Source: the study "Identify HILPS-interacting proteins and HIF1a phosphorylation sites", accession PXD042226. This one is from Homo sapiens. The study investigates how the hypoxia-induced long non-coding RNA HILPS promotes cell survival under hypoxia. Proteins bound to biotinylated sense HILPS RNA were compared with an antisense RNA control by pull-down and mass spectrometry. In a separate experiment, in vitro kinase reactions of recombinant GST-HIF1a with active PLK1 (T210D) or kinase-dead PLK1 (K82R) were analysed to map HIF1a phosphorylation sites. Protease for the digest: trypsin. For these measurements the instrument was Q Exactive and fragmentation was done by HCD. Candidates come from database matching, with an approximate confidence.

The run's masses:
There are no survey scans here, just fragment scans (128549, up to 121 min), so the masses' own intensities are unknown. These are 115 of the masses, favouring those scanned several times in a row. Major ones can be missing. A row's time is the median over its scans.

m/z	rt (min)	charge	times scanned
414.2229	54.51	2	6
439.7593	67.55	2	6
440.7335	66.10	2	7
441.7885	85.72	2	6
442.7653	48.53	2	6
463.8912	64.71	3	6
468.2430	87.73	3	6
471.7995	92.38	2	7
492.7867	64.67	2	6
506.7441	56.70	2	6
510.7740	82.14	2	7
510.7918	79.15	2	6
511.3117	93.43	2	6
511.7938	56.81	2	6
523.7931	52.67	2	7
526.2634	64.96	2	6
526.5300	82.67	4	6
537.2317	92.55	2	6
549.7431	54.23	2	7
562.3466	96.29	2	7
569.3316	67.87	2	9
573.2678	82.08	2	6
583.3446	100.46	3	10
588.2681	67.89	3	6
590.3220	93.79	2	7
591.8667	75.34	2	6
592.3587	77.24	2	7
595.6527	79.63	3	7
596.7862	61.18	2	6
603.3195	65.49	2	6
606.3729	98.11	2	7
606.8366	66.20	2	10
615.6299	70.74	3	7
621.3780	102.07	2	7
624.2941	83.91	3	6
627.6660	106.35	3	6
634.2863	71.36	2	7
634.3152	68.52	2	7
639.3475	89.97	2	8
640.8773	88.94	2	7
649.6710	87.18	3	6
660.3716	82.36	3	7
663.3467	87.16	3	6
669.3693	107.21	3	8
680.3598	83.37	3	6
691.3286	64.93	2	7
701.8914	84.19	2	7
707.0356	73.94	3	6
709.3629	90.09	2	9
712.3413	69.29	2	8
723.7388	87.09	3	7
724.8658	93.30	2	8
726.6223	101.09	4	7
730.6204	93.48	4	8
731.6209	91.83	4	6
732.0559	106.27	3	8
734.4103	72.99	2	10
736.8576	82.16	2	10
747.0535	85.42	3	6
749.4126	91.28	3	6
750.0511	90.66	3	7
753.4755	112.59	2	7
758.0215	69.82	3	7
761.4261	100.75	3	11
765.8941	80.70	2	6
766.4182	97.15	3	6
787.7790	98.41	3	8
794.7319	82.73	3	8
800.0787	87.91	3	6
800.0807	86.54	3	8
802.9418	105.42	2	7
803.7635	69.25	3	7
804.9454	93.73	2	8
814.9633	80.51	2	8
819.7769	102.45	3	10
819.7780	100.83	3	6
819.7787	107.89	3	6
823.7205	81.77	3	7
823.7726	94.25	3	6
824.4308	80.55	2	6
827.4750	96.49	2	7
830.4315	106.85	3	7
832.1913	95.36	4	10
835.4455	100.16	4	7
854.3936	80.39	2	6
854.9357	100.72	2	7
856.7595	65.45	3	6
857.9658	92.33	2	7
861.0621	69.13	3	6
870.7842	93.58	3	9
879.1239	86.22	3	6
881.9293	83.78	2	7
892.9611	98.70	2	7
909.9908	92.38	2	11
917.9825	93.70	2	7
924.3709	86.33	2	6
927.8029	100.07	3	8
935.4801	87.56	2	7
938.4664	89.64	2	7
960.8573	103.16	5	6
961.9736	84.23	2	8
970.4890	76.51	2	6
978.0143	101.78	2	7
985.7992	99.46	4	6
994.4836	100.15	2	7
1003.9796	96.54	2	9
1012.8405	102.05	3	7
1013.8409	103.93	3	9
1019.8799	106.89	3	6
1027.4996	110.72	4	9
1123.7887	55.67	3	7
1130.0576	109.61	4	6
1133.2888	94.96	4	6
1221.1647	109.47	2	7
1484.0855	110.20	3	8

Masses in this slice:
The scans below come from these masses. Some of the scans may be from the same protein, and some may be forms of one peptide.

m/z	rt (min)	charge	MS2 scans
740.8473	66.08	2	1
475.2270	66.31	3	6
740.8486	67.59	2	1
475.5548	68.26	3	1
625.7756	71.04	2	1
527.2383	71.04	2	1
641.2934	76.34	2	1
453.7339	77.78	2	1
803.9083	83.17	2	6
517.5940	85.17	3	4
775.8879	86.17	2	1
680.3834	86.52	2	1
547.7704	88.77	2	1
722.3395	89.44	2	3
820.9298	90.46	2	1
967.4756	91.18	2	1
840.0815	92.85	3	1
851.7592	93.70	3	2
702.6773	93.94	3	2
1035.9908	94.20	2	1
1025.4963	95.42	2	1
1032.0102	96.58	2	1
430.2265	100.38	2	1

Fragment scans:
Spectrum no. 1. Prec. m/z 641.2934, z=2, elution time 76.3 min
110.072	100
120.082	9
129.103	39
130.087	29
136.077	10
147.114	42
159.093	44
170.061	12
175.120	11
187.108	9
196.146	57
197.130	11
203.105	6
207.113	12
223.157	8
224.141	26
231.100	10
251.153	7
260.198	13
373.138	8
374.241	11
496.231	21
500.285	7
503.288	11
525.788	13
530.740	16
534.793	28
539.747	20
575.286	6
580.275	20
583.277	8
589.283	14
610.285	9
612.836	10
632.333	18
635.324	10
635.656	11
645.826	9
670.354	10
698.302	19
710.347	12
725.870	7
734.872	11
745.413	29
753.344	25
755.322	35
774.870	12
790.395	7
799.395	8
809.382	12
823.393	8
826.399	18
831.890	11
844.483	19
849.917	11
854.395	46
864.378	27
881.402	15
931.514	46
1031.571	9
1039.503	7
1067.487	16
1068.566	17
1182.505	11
Marked peaks:
- imm. F, 120.082
- y1-H2O, 129.103
- y1-NH3, 130.087
- y1, 147.114
- imm. W, 159.093
- a2, 187.108
- internal E(+14.02)ND, 373.138
- y4, 496.231
- y5, 610.285
- y6, 753.344
- y7-NH3, 864.378
- y7, 881.402
- y8, 1067.487
- y9, 1182.505
Best hit: VDWQE(+14.02)NDFSK
Posterior probability: 90%
Protein: Acetyl-CoA carboxylase 1 (ACACA, Q13085)

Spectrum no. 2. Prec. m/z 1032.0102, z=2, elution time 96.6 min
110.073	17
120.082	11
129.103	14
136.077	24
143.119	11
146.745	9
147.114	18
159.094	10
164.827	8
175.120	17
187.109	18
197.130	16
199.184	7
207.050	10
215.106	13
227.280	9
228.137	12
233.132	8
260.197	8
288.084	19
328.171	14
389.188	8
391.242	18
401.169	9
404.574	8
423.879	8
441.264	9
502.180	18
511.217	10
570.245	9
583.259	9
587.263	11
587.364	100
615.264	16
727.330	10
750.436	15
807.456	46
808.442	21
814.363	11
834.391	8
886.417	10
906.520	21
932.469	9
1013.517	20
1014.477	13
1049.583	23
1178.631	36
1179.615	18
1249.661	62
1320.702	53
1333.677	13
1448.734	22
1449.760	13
Marked peaks:
- y1-H2O, 129.103
- imm. Y, 136.077
- y1, 147.114
- a2, 187.109
- internal PV, 197.130
- b2, 215.106
- y2, 260.197
- internal DDG, 288.084
- internal PVM, 328.171
- y3, 391.242
- internal DDGL, 401.169
- b5, 502.180
- y5, 587.364
- b6, 615.264
- y6, 750.436
- y7, 807.456
- b8, 814.363
- y8, 906.520
- y9, 1049.583
- y10, 1178.631
- y11, 1249.661
- y12, 1320.702
- y13, 1448.734
Best hit: DVDDGLQAAEE(+14.02)VGYPVMIK
Posterior probability: 85%
Protein: Acetyl-CoA carboxylase 1 (ACACA, Q13085)

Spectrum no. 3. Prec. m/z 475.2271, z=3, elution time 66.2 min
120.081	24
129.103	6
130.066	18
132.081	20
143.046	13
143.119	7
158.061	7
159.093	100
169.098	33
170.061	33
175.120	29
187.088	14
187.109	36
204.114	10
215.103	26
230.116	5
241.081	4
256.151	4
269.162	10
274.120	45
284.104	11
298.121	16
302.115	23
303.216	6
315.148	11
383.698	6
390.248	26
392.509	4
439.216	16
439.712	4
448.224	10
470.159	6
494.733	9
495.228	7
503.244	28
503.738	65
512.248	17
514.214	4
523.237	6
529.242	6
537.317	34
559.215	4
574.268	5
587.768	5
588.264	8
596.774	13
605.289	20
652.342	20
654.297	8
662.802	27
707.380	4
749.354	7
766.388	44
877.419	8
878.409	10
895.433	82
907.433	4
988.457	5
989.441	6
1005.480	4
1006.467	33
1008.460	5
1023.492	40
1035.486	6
Marked peaks:
- imm. F, 120.081
- imm. W, 159.093
- y1, 175.120
- a2, 187.109
- b2, 215.103
- y4++, 269.162
- internal DW-CO, 274.120
- internal DW, 302.115
- y2, 303.216
- internal WQ, 315.148
- y6++, 383.698
- y3, 390.248
- y7-H2O++, 439.216
- y7++, 448.224
- y8-H2O++, 503.244
- y8-NH3++, 503.738
- y8++, 512.248
- b4, 529.242
- y4, 537.317
- internal DWQE, 559.215
- y9-NH3++, 596.774
- y9++, 605.289
- y5, 652.342
- y10++, 662.802
- y6-NH3, 749.354
- y6, 766.388
- y7-H2O, 877.419
- y7-NH3, 878.409
- y7, 895.433
- y8-H2O, 1005.480
- y8-NH3, 1006.467
- y8, 1023.492
Best hit: VDWQENDFSKR
Posterior probability: 99%
Protein: Acetyl-CoA carboxylase 1 (ACACA, Q13085)

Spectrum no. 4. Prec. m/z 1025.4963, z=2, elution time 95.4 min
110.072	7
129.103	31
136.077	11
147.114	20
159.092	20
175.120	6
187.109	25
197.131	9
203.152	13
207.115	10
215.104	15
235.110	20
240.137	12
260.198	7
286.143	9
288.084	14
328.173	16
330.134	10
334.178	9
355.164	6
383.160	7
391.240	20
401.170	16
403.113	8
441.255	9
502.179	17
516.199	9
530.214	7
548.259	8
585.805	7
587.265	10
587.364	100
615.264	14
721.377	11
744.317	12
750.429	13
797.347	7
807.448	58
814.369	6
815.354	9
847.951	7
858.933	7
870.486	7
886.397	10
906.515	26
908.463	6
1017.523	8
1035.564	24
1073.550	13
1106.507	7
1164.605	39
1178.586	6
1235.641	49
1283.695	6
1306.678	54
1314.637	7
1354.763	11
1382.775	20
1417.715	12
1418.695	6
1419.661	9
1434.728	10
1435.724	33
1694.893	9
Relative to scan 2, the neutral mass is about 13.03 Da lighter. Recurring here: scan 2's b6, y1, y2, y3, y5, y6, y7 and y8. Moved by the same mass: scan 2's y13 to 1435.724.
Marked peaks:
- y1-H2O, 129.103
- imm. Y, 136.077
- y1, 147.114
- a2, 187.109
- internal PV, 197.131
- b2, 215.104
- y2, 260.198
- internal DGL, 286.143
- internal DDG, 288.084
- internal PVM, 328.173
- b3, 330.134
- y3, 391.240
- internal DDGL, 401.170
- internal PVMI, 441.255
- b5, 502.179
- y5, 587.364
- b6, 615.264
- b7, 744.317
- y6, 750.429
- y7, 807.448
- b8, 815.354
- y8, 906.515
- y9, 1035.564
- y10, 1164.605
- y11, 1235.641
- y12, 1306.678
- y13-H2O, 1417.715
- y13-NH3, 1418.695
- y13, 1435.724
Best hit: DVDDGLQ(+0.98)AAEEVGYPVMIK
Posterior probability: 98%
Protein: Acetyl-CoA carboxylase 1 (ACACA, Q13085)

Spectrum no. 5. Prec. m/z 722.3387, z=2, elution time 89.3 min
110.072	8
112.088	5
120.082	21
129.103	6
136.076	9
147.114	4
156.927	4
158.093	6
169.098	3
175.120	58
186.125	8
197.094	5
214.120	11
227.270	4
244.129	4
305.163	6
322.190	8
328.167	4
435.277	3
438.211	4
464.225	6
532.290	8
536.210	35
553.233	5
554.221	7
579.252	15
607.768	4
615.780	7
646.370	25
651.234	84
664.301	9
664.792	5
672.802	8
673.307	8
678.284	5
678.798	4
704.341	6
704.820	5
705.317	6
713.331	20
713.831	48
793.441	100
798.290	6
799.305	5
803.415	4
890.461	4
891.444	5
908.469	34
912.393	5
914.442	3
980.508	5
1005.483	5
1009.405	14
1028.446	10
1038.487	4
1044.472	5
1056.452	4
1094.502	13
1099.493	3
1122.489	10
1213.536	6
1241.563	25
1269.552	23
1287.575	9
Marked peaks:
- imm. R-NH3, 112.088
- imm. F, 120.082
- y1-NH3, 158.093
- y1, 175.120
- a2, 186.125
- b2-NH3, 197.094
- b2, 214.120
- y2-NH3, 305.163
- y2, 322.190
- b3, 328.167
- y3, 435.277
- y4-NH3, 532.290
- b5, 536.210
- y10++, 615.780
- y5, 646.370
- b6, 651.234
- y11-NH3++, 664.301
- y11++, 672.802
- y11++ M+1, 673.307
- p-H2O++, 713.331
- p-NH3++, 713.831
- y6, 793.441
- y7-H2O, 890.461
- y7-NH3, 891.444
- y7, 908.469
- b9, 1009.405
- y8-NH3, 1028.446
- y9-NH3, 1099.493
- b10, 1122.489
- y10-NH3, 1213.536
- a11, 1241.563
- b11, 1269.552
Best hit: VNNADDFPNLFR + a sodium ion in place of a proton (+21.982 Da) (site open)
Posterior probability: 90%
Protein: Acetyl-CoA carboxylase 1 (ACACA, Q13085)

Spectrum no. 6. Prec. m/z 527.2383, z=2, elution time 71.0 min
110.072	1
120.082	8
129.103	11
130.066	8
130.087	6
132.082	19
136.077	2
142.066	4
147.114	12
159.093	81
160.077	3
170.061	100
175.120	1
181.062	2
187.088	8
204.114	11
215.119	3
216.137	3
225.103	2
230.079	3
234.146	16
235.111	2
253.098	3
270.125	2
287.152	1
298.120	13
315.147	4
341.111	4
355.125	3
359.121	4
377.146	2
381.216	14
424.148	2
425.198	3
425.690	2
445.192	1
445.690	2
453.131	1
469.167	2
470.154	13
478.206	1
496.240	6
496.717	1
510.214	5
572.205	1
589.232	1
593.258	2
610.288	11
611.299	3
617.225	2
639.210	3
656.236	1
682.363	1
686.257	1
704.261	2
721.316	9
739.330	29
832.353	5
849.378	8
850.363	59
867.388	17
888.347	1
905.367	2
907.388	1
Against scan 1, this peptide measures about 228.11 Da lighter. Shared peaks include that scan's y1, y4 and y5.
Marked peaks:
- imm. F, 120.082
- y1-H2O, 129.103
- y1-NH3, 130.087
- y1, 147.114
- imm. W, 159.093
- y2-H2O, 216.137
- internal ND, 230.079
- y2, 234.146
- internal FS, 235.111
- a2, 287.152
- b2-NH3, 298.120
- b2, 315.147
- internal END-H2O, 341.111
- internal END, 359.121
- internal NDF, 377.146
- y3, 381.216
- y7-NH3++, 425.690
- y4, 496.240
- y5-NH3, 593.258
- y5, 610.288
- b5-NH3, 656.236
- y6-H2O, 721.316
- y6, 739.330
- y7-H2O, 849.378
- y7-NH3, 850.363
- y7, 867.388
Best hit: WQENDFSK
Posterior probability: 99%
Protein: Acetyl-CoA carboxylase 1 (ACACA, Q13085)

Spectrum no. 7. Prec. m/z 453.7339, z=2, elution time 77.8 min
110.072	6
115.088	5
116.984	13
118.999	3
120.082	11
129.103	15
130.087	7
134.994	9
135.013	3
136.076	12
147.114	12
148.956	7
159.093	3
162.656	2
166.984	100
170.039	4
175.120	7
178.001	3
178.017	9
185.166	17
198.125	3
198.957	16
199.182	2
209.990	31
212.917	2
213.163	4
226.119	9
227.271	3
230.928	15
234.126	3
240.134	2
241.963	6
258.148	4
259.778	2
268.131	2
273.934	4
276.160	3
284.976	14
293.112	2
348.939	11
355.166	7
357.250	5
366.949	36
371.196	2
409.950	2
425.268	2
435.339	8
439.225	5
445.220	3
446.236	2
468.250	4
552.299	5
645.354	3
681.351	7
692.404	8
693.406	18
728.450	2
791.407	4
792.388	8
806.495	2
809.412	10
Marked peaks:
- y1-H2O, 129.103
- y1-NH3, 130.087
- imm. Y, 136.076
- y1, 147.114
- a2, 198.125
- b2, 226.119
- y2-H2O, 258.148
- y2, 276.160
- b3, 355.166
- y3, 439.225
- p-NH3++, 445.220
- b4, 468.250
- y4, 552.299
- y5, 681.351
- y6-H2O, 791.407
- y6-NH3, 792.388
- y6, 809.412
Best hit: PQELYEK
Posterior probability: 99%
Protein: Acetyl-CoA carboxylase 1 (ACACA, Q13085)

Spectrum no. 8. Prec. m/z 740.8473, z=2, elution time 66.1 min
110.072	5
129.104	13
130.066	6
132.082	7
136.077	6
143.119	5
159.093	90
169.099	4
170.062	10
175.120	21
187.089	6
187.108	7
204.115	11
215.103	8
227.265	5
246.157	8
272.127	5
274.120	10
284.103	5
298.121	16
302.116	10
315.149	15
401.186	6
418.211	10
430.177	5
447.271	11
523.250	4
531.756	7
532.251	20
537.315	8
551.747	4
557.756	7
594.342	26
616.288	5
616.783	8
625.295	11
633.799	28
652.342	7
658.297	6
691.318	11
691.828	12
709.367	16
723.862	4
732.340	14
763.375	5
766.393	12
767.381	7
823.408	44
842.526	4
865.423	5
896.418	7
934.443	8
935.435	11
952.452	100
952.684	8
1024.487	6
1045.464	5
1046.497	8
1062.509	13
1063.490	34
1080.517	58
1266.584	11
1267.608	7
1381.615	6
Relative to scan 3, the neutral mass is about 57.02 Da heavier. The peaks in common include scan 3's b2 and y1. Moved by the same mass: scan 3's y3 to 447.271, y4 to 594.342, y5 to 709.367, y6 to 823.408, y7 to 952.452.
Marked peaks:
- imm. W, 159.093
- y1, 175.120
- a2, 187.108
- b2, 215.103
- internal DW-CO, 274.120
- internal DW, 302.116
- internal WQ, 315.149
- b3, 401.186
- internal DWQ, 430.177
- y3, 447.271
- y8-H2O++, 531.756
- y8-NH3++, 532.251
- y4, 594.342
- y9-NH3++, 625.295
- y9++, 633.799
- y10++, 691.318
- y5, 709.367
- p-NH3++, 732.340
- y6, 823.408
- y7-H2O, 934.443
- y7-NH3, 935.435
- y7, 952.452
- y8-H2O, 1062.509
- y8-NH3, 1063.490
- y8, 1080.517
- y9, 1266.584
- y10, 1381.615
Best hit: VDWQENDFSK(+57.02)R
Posterior probability: 70%
Protein: Acetyl-CoA carboxylase 1 (ACACA, Q13085), if the peptide is right

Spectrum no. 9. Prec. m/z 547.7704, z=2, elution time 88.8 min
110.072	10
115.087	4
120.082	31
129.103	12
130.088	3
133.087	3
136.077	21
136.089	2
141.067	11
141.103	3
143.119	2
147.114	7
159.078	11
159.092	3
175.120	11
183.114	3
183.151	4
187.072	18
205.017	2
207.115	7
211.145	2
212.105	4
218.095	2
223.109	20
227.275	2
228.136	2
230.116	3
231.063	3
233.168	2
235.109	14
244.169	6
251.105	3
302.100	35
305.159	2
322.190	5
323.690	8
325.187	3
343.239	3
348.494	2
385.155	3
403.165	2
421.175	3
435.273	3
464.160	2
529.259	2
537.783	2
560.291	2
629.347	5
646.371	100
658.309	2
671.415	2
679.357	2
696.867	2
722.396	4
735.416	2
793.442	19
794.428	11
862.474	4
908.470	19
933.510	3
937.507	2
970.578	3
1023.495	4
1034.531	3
Against scan 5, the neutral mass is about 349.14 Da lighter. The peaks in common include scan 5's y1, y2, y3, y5, y6 and y7. Shifted by that mass: scan 5's b5 to 187.072 (b2 here), b6 to 302.100 (b3 here).
Marked peaks:
- imm. F, 120.082
- a2, 159.078
- y1, 175.120
- b2, 187.072
- internal PN, 212.105
- internal NL, 228.136
- internal DD, 231.063
- b3, 302.100
- y2-NH3, 305.159
- y2, 322.190
- y5++, 323.690
- internal PNL, 325.187
- y3, 435.273
- y5-NH3, 629.347
- y5, 646.371
- y6, 793.442
- y7, 908.470
- y8, 1023.495
Best hit: ADDFPNLFR
Posterior probability: 99%
Protein: Acetyl-CoA carboxylase 1 (ACACA, Q13085)

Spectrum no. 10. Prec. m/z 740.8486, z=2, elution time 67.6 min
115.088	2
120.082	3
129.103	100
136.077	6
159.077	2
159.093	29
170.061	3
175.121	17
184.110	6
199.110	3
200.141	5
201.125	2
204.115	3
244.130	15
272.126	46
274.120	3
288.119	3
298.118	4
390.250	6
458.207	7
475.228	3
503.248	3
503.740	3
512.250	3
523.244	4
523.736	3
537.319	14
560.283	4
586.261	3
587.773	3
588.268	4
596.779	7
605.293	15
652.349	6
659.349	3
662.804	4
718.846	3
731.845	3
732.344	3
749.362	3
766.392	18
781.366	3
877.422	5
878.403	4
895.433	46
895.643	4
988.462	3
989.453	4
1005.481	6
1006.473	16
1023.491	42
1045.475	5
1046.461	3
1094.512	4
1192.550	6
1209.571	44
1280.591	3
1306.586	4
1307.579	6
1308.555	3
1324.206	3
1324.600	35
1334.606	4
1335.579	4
Relative to scan 3, the neutral mass is about 57.02 Da heavier. Shared peaks include that scan's y4, y5, y6, y7, y8, y8++, y9++ and y10++. Shifted by that mass: that scan's b2 to 272.126, b4 to 586.261.
Marked peaks:
- imm. F, 120.082
- a1, 129.103
- imm. W, 159.093
- y1, 175.121
- a2, 244.130
- b2, 272.126
- y3, 390.250
- b3, 458.207
- y8-H2O++, 503.248
- y8-NH3++, 503.740
- y8++, 512.250
- y4, 537.319
- b4, 586.261
- y9-NH3++, 596.779
- y9++, 605.293
- y5, 652.349
- y10++, 662.804
- p-H2O++, 731.845
- p-NH3++, 732.344
- y6-NH3, 749.362
- y6, 766.392
- y7-H2O, 877.422
- y7-NH3, 878.403
- y7, 895.433
- y8-H2O, 1005.481
- y8-NH3, 1006.473
- y8, 1023.491
- y9-NH3, 1192.550
- y9, 1209.571
- b10, 1306.586
- y10-NH3, 1307.579
- y10, 1324.600
Best hit: (+57.02)-VDWQENDFSKR
Posterior probability: 85%
Protein: Acetyl-CoA carboxylase 1 (ACACA, Q13085)

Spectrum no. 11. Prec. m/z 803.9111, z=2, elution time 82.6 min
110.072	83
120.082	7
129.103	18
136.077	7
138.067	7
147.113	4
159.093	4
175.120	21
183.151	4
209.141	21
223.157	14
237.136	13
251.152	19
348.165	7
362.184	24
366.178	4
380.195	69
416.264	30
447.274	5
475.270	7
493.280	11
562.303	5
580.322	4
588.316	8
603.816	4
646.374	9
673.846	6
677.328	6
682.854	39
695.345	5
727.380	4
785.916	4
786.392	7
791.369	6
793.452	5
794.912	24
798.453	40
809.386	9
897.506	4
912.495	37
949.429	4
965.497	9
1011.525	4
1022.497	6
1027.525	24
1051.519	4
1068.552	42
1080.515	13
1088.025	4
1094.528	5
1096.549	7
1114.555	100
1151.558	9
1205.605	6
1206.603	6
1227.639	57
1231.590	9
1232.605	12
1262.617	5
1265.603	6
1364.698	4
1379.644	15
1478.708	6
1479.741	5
Marked peaks:
- imm. F, 120.082
- y1, 175.120
- y5, 646.374
- p-H2O++, 794.912
- y7, 965.497
- y8, 1080.515
- y9, 1151.558
- y10, 1265.603
- y11, 1379.644
- y12, 1478.708
Best hit: KVNNADD(+57.02)FPNLFR
Posterior probability: 35%
Protein: Acetyl-CoA carboxylase 1 (ACACA, Q13085), if the peptide is right

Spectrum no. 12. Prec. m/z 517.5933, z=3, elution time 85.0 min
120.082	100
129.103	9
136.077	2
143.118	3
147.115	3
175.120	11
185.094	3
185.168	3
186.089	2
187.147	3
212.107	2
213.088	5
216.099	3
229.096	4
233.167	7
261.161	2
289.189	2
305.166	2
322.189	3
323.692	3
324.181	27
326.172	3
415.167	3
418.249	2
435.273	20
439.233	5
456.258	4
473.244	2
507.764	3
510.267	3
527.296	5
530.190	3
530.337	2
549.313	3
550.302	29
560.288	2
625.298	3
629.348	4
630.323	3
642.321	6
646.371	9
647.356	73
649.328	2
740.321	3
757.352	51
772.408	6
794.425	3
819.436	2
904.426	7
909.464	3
Compared with scan 9, this peptide measures about 456.23 Da heavier. Shared peaks include scan 9's y1, y2 and y3.
Marked peaks:
- imm. F, 120.082
- y1, 175.120
- internal PN(+0.98)-CO, 185.094
- internal NA, 186.089
- internal PN(+0.98), 213.088
- internal NN, 229.096
- internal LF-CO, 233.167
- internal LF, 261.161
- y2-NH3, 305.166
- y2, 322.189
- y5++, 324.181
- internal PN(+0.98)L, 326.172
- y3-NH3, 418.249
- y3, 435.273
- b4-NH3, 439.233
- b4, 456.258
- internal FPN(+0.98)L, 473.244
- b5-NH3, 510.267
- b5, 527.296
- y4, 550.302
- b6-NH3, 625.298
- y5-NH3, 630.323
- b6, 642.321
- y5, 647.356
- b7-NH3, 740.321
- b7, 757.352
- y6, 794.425
- b8, 904.426
- y7, 909.464
Best hit: KVNNADDFPN(+0.98)LFR
Posterior probability: 99%
Protein: Acetyl-CoA carboxylase 1 (ACACA, Q13085)

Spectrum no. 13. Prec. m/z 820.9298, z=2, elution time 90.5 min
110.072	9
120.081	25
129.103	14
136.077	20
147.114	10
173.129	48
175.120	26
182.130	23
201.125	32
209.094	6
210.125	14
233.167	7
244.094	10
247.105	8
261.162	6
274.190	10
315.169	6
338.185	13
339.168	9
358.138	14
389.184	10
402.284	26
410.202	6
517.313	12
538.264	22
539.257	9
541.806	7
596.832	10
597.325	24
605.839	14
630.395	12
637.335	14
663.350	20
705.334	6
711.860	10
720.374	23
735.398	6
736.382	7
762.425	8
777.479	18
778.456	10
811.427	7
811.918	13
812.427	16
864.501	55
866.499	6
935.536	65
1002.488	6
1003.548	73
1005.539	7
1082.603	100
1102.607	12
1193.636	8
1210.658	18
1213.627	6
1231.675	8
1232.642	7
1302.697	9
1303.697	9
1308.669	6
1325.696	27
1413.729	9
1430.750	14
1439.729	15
Marked peaks:
- imm. F, 120.081
- y1, 175.120
- b3, 339.168
- b4, 410.202
- b5, 539.257
- y6, 762.425
- p-H2O++, 811.918
- p-NH3++, 812.427
- y9, 1003.548
- y10, 1102.607
- y11-H2O, 1213.627
- y11, 1231.675
- y12, 1302.697
- y12 M+1, 1303.697
- y13-NH3, 1413.729
- y13, 1430.750
Best hit: (-17.03)-QVQAEVPGSPIFVMR
Posterior probability: 99%
Protein: Acetyl-CoA carboxylase 1 (ACACA, Q13085)
Looks chimeric with: SLNNQFASFIDKVR (2+, m/z 819.94): b2 201.125, y2 274.190, b3 315.169, y3 402.284, y4 517.313, y5 630.395, y7 864.501, y8 935.536, y9 1082.603, y10 1210.658

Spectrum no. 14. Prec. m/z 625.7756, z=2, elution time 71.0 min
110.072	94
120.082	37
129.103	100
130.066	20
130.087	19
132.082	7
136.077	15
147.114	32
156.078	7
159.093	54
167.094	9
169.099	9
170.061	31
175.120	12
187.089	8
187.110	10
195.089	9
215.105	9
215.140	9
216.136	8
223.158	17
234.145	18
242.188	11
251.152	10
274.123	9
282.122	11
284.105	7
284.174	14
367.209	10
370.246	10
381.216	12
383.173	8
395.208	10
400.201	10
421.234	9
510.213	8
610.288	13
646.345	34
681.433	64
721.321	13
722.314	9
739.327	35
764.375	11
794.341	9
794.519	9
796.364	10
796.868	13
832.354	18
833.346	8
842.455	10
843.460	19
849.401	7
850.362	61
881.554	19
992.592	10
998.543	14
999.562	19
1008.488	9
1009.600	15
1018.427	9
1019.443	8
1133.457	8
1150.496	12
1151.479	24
Relative to scan 1, this peptide measures about 31.04 Da lighter. Shared peaks include scan 1's y1 and y5. Moved by the same mass: that scan's y7 to 850.362, y9 to 1151.479.
Marked peaks:
- imm. F, 120.082
- y1-H2O, 129.103
- y1-NH3, 130.087
- y1, 147.114
- imm. W, 159.093
- a2, 187.110
- b2, 215.105
- y2-H2O, 216.136
- y2, 234.145
- y3, 381.216
- b3-H2O, 383.173
- y8-NH3++, 510.213
- y5, 610.288
- y6-H2O, 721.321
- y6-NH3, 722.314
- y6, 739.327
- y7-H2O, 832.354
- y7-NH3, 833.346
- y7, 850.362
- y8-H2O, 1018.427
- y9-H2O, 1133.457
- y9, 1151.479
Best hit: VDWQ(-17.03)ENDFSK
Posterior probability: 75%
Protein: Acetyl-CoA carboxylase 1 (ACACA, Q13085), if the peptide is right

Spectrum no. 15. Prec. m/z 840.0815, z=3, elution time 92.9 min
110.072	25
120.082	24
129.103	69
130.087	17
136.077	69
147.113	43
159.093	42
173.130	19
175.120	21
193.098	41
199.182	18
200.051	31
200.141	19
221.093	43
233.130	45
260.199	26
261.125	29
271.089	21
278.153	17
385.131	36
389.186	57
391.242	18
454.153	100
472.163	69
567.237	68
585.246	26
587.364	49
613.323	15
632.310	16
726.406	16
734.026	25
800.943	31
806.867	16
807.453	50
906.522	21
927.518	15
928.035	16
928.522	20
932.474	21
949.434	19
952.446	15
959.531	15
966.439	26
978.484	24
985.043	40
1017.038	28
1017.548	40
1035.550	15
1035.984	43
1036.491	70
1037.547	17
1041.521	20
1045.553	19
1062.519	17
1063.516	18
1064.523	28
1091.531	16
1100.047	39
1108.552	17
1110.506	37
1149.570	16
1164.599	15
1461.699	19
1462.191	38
Compared with scan 2, the neutral mass is about 455.22 Da heavier. Shared peaks include scan 2's y1, y2, y3, y5, y7 and y8.
Marked peaks:
- y1-H2O, 129.103
- y1-NH3, 130.087
- imm. Y, 136.077
- y1, 147.113
- a2, 193.098
- b2, 221.093
- y2, 260.199
- y3, 391.242
- y5, 587.364
- b15++, 806.867
- y7, 807.453
- y8, 906.522
- b9, 949.434
- b18++, 966.439
- y18++, 978.484
- y9-H2O, 1017.548
- y9, 1035.550
- y19++, 1035.984
- y19++ M+1, 1036.491
- b10, 1062.519
- b10 M+1, 1063.516
- b20++, 1064.523
- y20-NH3++, 1091.531
- y20++, 1100.047
- y21++, 1149.570
Best hit: GYVKDVDDGLQAAEEVGYPVMIK, carrying a sodium ion in place of a proton (+21.982 Da) at an undetermined site
Posterior probability: 90%
Protein: Acetyl-CoA carboxylase 1 (ACACA, Q13085)

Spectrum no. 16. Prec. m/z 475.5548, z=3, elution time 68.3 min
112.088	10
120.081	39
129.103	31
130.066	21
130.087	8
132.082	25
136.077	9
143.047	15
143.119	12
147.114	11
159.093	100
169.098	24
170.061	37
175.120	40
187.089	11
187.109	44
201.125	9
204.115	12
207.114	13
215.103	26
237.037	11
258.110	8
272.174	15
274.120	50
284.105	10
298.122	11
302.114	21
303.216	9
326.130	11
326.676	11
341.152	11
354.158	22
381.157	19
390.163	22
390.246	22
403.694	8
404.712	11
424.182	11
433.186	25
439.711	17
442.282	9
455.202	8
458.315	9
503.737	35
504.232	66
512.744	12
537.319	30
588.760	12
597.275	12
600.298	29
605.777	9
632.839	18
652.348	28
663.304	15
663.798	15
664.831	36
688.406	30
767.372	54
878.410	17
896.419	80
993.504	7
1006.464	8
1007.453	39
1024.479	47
Compared with scan 3, the neutral mass is about 0.98 Da heavier. Shared peaks include that scan's b2, y1, y2, y3, y4 and y5. Shifted by that mass, divided by the ion's charge: scan 3's y6 to 767.372, y7 to 896.419, y8 to 1024.479, y8++ to 512.744, y9++ to 605.777.
Marked peaks:
- imm. R-NH3, 112.088
- imm. F, 120.081
- imm. W, 159.093
- y1, 175.120
- a2, 187.109
- b2, 215.103
- internal QE, 258.110
- internal DW-CO, 274.120
- internal DW, 302.114
- y2, 303.216
- y5++, 326.676
- y3, 390.246
- y7-H2O++, 439.711
- y8-H2O++, 503.737
- y8-NH3++, 504.232
- y8++, 512.744
- y4, 537.319
- y9-NH3++, 597.275
- y9++, 605.777
- y5, 652.348
- y10++, 663.304
- y6, 767.372
- y7-H2O, 878.410
- y7, 896.419
- y8-H2O, 1006.464
- y8-NH3, 1007.453
- y8, 1024.479
Best hit: VDWQEN(+0.98)DFSKR
Posterior probability: 99%
Protein: Acetyl-CoA carboxylase 1 (ACACA, Q13085)

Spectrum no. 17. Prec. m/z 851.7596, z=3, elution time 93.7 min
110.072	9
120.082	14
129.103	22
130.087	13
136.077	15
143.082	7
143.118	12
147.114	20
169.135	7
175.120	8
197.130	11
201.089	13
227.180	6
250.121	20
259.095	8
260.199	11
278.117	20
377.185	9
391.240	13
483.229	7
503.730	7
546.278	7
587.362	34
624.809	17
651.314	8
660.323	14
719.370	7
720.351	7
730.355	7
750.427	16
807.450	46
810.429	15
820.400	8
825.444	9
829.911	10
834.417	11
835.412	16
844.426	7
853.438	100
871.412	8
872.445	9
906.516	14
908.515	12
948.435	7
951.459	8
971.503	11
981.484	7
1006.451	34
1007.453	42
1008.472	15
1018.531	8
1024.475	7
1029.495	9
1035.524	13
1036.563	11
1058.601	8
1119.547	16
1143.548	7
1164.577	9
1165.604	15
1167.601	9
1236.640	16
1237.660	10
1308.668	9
Relative to scan 15, the neutral mass is about 35.03 Da heavier. Recurring here: scan 15's y1, y2, y3, y5, y7 and y8.
Marked peaks:
- y1-H2O, 129.103
- y1-NH3, 130.087
- imm. Y, 136.077
- y1, 147.114
- a2, 250.121
- y2, 260.199
- b2, 278.117
- b3, 377.185
- y3, 391.240
- b9++, 503.730
- y5, 587.362
- b12-NH3++, 651.314
- b6, 719.370
- y6, 750.427
- y7, 807.450
- y8, 906.516
- b9, 1006.451
- b9 M+1, 1007.453
- y9-NH3, 1018.531
- b10, 1119.547
Best hit: (+57.02)-GYVKDVDDGLQAAEEVGYPVMIK
Posterior probability: 70%
Protein: Acetyl-CoA carboxylase 1 (ACACA, Q13085), if the peptide is right

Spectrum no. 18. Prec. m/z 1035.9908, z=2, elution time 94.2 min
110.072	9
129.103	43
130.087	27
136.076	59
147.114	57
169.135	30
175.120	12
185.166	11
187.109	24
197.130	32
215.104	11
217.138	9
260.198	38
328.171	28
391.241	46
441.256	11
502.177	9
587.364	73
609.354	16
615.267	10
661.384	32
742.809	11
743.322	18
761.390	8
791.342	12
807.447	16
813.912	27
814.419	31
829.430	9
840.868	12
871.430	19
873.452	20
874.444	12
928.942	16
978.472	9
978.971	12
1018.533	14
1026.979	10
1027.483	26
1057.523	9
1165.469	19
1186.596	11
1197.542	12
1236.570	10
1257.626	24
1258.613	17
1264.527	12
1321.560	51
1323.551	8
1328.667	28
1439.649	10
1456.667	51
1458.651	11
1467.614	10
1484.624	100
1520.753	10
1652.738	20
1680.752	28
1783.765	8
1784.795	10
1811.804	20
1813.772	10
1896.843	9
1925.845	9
Relative to scan 15, the neutral mass is about 447.26 Da lighter. Recurring here: that scan's y1, y2, y3, y5, y7 and y18++. Moved by the same mass: that scan's b9 to 502.177 (b5 here), b10 to 615.267 (b6 here).
Marked peaks:
- y1-H2O, 129.103
- y1-NH3, 130.087
- imm. Y, 136.076
- y1, 147.114
- internal PV-CO, 169.135
- a2, 187.109
- internal PV, 197.130
- b2, 215.104
- y2, 260.198
- internal PVM, 328.171
- y3, 391.241
- internal PVMI, 441.256
- b5, 502.177
- y5, 587.364
- b6, 615.267
- b7, 743.322
- y7, 807.447
- y15++, 813.912
- y15++ M+1, 814.419
- y16++, 871.430
- y17++, 928.942
- y18++, 978.472
- y18++ M+1, 978.971
- p-H2O++, 1026.979
- p-NH3++, 1027.483
- b11, 1165.469
- y10, 1186.596
- y11, 1257.626
- b12, 1264.527
- b13, 1321.560
- y12, 1328.667
- b14-NH3, 1467.614
- b14, 1484.624
- b16, 1680.752
- b17, 1811.804
Best hit: DVDDGLQAAEEVGYPVMIK, carrying a sodium ion in place of a proton (+21.982 Da) at an undetermined site
Posterior probability: 90%
Protein: Acetyl-CoA carboxylase 1 (ACACA, Q13085)

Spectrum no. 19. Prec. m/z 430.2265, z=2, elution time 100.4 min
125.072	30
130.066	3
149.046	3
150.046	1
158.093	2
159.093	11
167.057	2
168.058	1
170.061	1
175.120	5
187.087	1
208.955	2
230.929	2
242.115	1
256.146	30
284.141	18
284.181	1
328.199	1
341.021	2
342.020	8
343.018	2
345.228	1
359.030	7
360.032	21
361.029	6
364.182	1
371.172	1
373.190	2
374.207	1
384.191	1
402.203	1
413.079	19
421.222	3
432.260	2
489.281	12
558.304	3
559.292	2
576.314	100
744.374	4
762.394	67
Marked peaks:
- y1-NH3, 158.093
- imm. W, 159.093
- y1, 175.120
- a2, 256.146
- b2, 284.141
- y3-NH3, 328.199
- y3, 345.228
- b3, 371.172
- y7-NH3++, 373.190
- p-H2O++, 421.222
- y4, 432.260
- y5, 489.281
- y6-H2O, 558.304
- y6-NH3, 559.292
- y6, 576.314
- y7, 762.394
Best hit: PWSGSGLR
Posterior probability: 99%
Protein: Acetyl-CoA carboxylase 1 (ACACA, Q13085)

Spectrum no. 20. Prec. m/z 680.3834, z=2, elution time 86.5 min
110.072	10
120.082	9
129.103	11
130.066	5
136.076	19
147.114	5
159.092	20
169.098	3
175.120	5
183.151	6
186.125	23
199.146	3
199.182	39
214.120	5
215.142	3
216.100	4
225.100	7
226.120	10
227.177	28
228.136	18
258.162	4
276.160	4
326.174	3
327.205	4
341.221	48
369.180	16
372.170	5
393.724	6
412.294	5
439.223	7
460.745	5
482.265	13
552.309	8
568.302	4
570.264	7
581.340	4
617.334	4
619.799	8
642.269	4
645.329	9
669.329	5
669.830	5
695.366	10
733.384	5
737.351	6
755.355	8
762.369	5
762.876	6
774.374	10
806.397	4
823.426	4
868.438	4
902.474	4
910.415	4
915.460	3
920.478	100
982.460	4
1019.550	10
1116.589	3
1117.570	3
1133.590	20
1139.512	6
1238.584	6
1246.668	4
Compared with scan 7, the neutral mass is about 453.30 Da heavier. Shared peaks include scan 7's y1, y2, y3 and y4.
Marked peaks:
- y1-H2O, 129.103
- imm. Y, 136.076
- y1, 147.114
- internal NV-CO, 186.125
- a2, 199.182
- internal NV, 214.120
- internal PQ, 226.120
- b2, 227.177
- internal LN, 228.136
- y2, 276.160
- internal LNV, 327.205
- b3, 341.221
- internal PQE(+14.02), 369.180
- y3, 439.223
- y7++, 460.745
- internal PQE(+14.02)L, 482.265
- y4, 552.309
- internal PQE(+14.02)LY, 645.329
- y5, 695.366
- internal PQE(+14.02)LYE, 774.374
- y6-NH3, 806.397
- y6, 823.426
- y7-H2O, 902.474
- y7, 920.478
- y8, 1019.550
- y9, 1133.590
- y10, 1246.668
Best hit: ILNVPQE(+14.02)LYEK
Posterior probability: 90%
Protein: Acetyl-CoA carboxylase 1 (ACACA, Q13085)

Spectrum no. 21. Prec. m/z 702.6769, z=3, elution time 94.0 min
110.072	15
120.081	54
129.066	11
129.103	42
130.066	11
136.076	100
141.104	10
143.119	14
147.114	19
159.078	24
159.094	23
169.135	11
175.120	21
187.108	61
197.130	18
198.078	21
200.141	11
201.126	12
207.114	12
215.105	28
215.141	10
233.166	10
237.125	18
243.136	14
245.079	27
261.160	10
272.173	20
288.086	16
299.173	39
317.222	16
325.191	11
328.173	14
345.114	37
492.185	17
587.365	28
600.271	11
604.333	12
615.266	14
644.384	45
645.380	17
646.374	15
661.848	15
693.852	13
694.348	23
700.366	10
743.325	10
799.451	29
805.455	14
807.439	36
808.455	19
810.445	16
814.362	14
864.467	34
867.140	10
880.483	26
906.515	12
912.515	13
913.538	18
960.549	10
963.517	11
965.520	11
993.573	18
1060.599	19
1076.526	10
Marked peaks:
- y1-H2O, 129.103
- imm. Y, 136.076
- y1, 147.114
- a2, 187.108
- b2, 215.105
- internal DDG, 288.086
- internal GLQ, 299.173
- internal PVM, 328.173
- y5, 587.365
- b6, 615.266
- b7, 743.325
- b8, 814.362
- y8, 906.515
Best hit: DVDDGLQAAEE(+57.02)VGYPVMIK
Posterior probability: 35%
Also possible: DVDDGLQAAE(+57.02)EVGYPVMIK - 30%; DVDDGLQAAEEVGYPVM(+57.02)IK - 10%
Protein: Acetyl-CoA carboxylase 1 (ACACA, Q13085), if the peptide is right

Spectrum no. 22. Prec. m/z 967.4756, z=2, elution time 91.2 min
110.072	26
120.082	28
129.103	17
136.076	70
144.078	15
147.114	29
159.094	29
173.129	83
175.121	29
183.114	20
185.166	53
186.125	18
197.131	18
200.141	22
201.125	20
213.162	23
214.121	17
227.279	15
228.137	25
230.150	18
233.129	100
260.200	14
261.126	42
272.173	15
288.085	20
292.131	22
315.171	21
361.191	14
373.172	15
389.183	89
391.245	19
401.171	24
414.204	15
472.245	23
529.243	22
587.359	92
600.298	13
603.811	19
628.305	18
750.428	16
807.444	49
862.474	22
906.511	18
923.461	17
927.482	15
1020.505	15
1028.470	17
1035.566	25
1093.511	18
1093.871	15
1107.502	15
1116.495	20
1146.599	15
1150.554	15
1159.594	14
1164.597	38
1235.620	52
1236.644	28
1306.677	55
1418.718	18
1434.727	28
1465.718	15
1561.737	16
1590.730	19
Relative to scan 4, this peptide measures about 116.04 Da lighter. Shared peaks include scan 4's y5, y6, y7, y8, y9, y10, y11 and y12.
Marked peaks:
- y1-H2O, 129.103
- imm. Y, 136.076
- y1, 147.114
- y2, 260.200
- internal DDG, 288.085
- y3, 391.245
- internal DDGL, 401.171
- internal DGLQ, 414.204
- y5, 587.359
- a6, 600.298
- b6, 628.305
- y6, 750.428
- y7, 807.444
- y8, 906.511
- b10, 1028.470
- y9, 1035.566
- y10-H2O, 1146.599
- y10, 1164.597
- y11, 1235.620
- y12, 1306.677
- y13, 1434.727
Best hit: VDDGLQAAEEVGYPVMIK
Posterior probability: 90%
Protein: Acetyl-CoA carboxylase 1 (ACACA, Q13085)

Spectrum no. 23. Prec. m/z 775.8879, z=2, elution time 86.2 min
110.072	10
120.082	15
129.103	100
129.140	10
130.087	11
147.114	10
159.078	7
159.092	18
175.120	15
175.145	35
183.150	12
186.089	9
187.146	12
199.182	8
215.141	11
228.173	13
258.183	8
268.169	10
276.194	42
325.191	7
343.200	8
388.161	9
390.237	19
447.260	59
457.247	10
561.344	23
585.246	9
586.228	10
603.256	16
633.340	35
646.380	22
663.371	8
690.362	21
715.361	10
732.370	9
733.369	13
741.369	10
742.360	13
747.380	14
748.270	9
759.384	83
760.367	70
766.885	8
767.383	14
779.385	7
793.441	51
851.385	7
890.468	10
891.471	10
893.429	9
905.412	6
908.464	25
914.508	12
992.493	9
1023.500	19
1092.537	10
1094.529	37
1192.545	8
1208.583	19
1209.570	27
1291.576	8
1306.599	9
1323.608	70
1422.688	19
Compared with scan 9, this peptide measures about 456.23 Da heavier. The peaks in common include scan 9's y1, y5, y6, y7 and y8.
Marked peaks:
- imm. F, 120.082
- y1, 175.120
- b2, 228.173
- b3-H2O, 325.191
- b3, 343.200
- b4, 457.247
- y5, 646.380
- p-H2O++, 766.885
- p-NH3++, 767.383
- y6, 793.441
- y7-H2O, 890.468
- y7-H2O M+1, 891.471
- b8, 905.412
- y7, 908.464
- y8, 1023.500
- y9, 1094.529
- y10, 1208.583
- y11-NH3, 1306.599
- y11, 1323.608
- y12, 1422.688
Best hit: KVN(+0.98)NADDFPNLFR
Posterior probability: 50%
Also possible: KVNN(+0.98)ADDFPNLFR - 45%
Protein: Acetyl-CoA carboxylase 1 (ACACA, Q13085)

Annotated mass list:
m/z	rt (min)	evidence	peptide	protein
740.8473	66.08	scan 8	VDWQENDFSK(+57.02)R (uncertain)	ACACA, if the peptide is right
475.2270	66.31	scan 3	VDWQENDFSKR	ACACA
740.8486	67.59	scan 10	(+57.02)-VDWQENDFSKR	ACACA
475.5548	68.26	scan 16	VDWQEN(+0.98)DFSKR	ACACA
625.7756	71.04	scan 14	VDWQ(-17.03)ENDFSK (uncertain)	ACACA, if the peptide is right
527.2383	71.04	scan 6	WQENDFSK	ACACA
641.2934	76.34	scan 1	VDWQE(+14.02)NDFSK	ACACA
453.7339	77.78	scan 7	PQELYEK	ACACA
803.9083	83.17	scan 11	KVNNADD(+57.02)FPNLFR (only a guess)	ACACA, if the peptide is right
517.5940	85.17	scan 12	KVNNADDFPN(+0.98)LFR	ACACA
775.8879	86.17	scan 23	KVN(+0.98)NADDFPNLFR (site uncertain)	ACACA
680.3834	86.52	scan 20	ILNVPQE(+14.02)LYEK	ACACA
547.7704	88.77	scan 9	ADDFPNLFR	ACACA
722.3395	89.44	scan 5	VNNADDFPNLFR with a sodium ion in place of a proton (+21.982 Da) (unlocalised)	ACACA
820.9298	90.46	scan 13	(-17.03)-QVQAEVPGSPIFVMR	ACACA
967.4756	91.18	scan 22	VDDGLQAAEEVGYPVMIK	ACACA
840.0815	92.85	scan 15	GYVKDVDDGLQAAEEVGYPVMIK + a sodium ion in place of a proton (+21.982 Da) (site open)	ACACA
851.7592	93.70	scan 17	(+57.02)-GYVKDVDDGLQAAEEVGYPVMIK (uncertain)	ACACA, if the peptide is right
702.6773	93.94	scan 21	DVDDGLQAAEE(+57.02)VGYPVMIK (only a guess)	ACACA, if the peptide is right
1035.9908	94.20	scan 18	DVDDGLQAAEEVGYPVMIK plus a sodium ion in place of a proton (+21.982 Da), site not determined	ACACA
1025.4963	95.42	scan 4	DVDDGLQ(+0.98)AAEEVGYPVMIK	ACACA
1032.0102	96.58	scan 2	DVDDGLQAAEE(+14.02)VGYPVMIK	ACACA
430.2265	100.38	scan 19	PWSGSGLR	ACACA

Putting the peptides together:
- Scans 1, 2, 3, 4, 5, 6, 7, 9, 10, 12, 13, 15, 16, 18, 19, 20, 22 and 23: 13 peptides of Acetyl-CoA carboxylase 1 (ACACA, Q13085). These scans cover residues 259-311 and 323-350 of its 2346 residues. Scans 8, 11, 14, 17 and 21 may belong here too.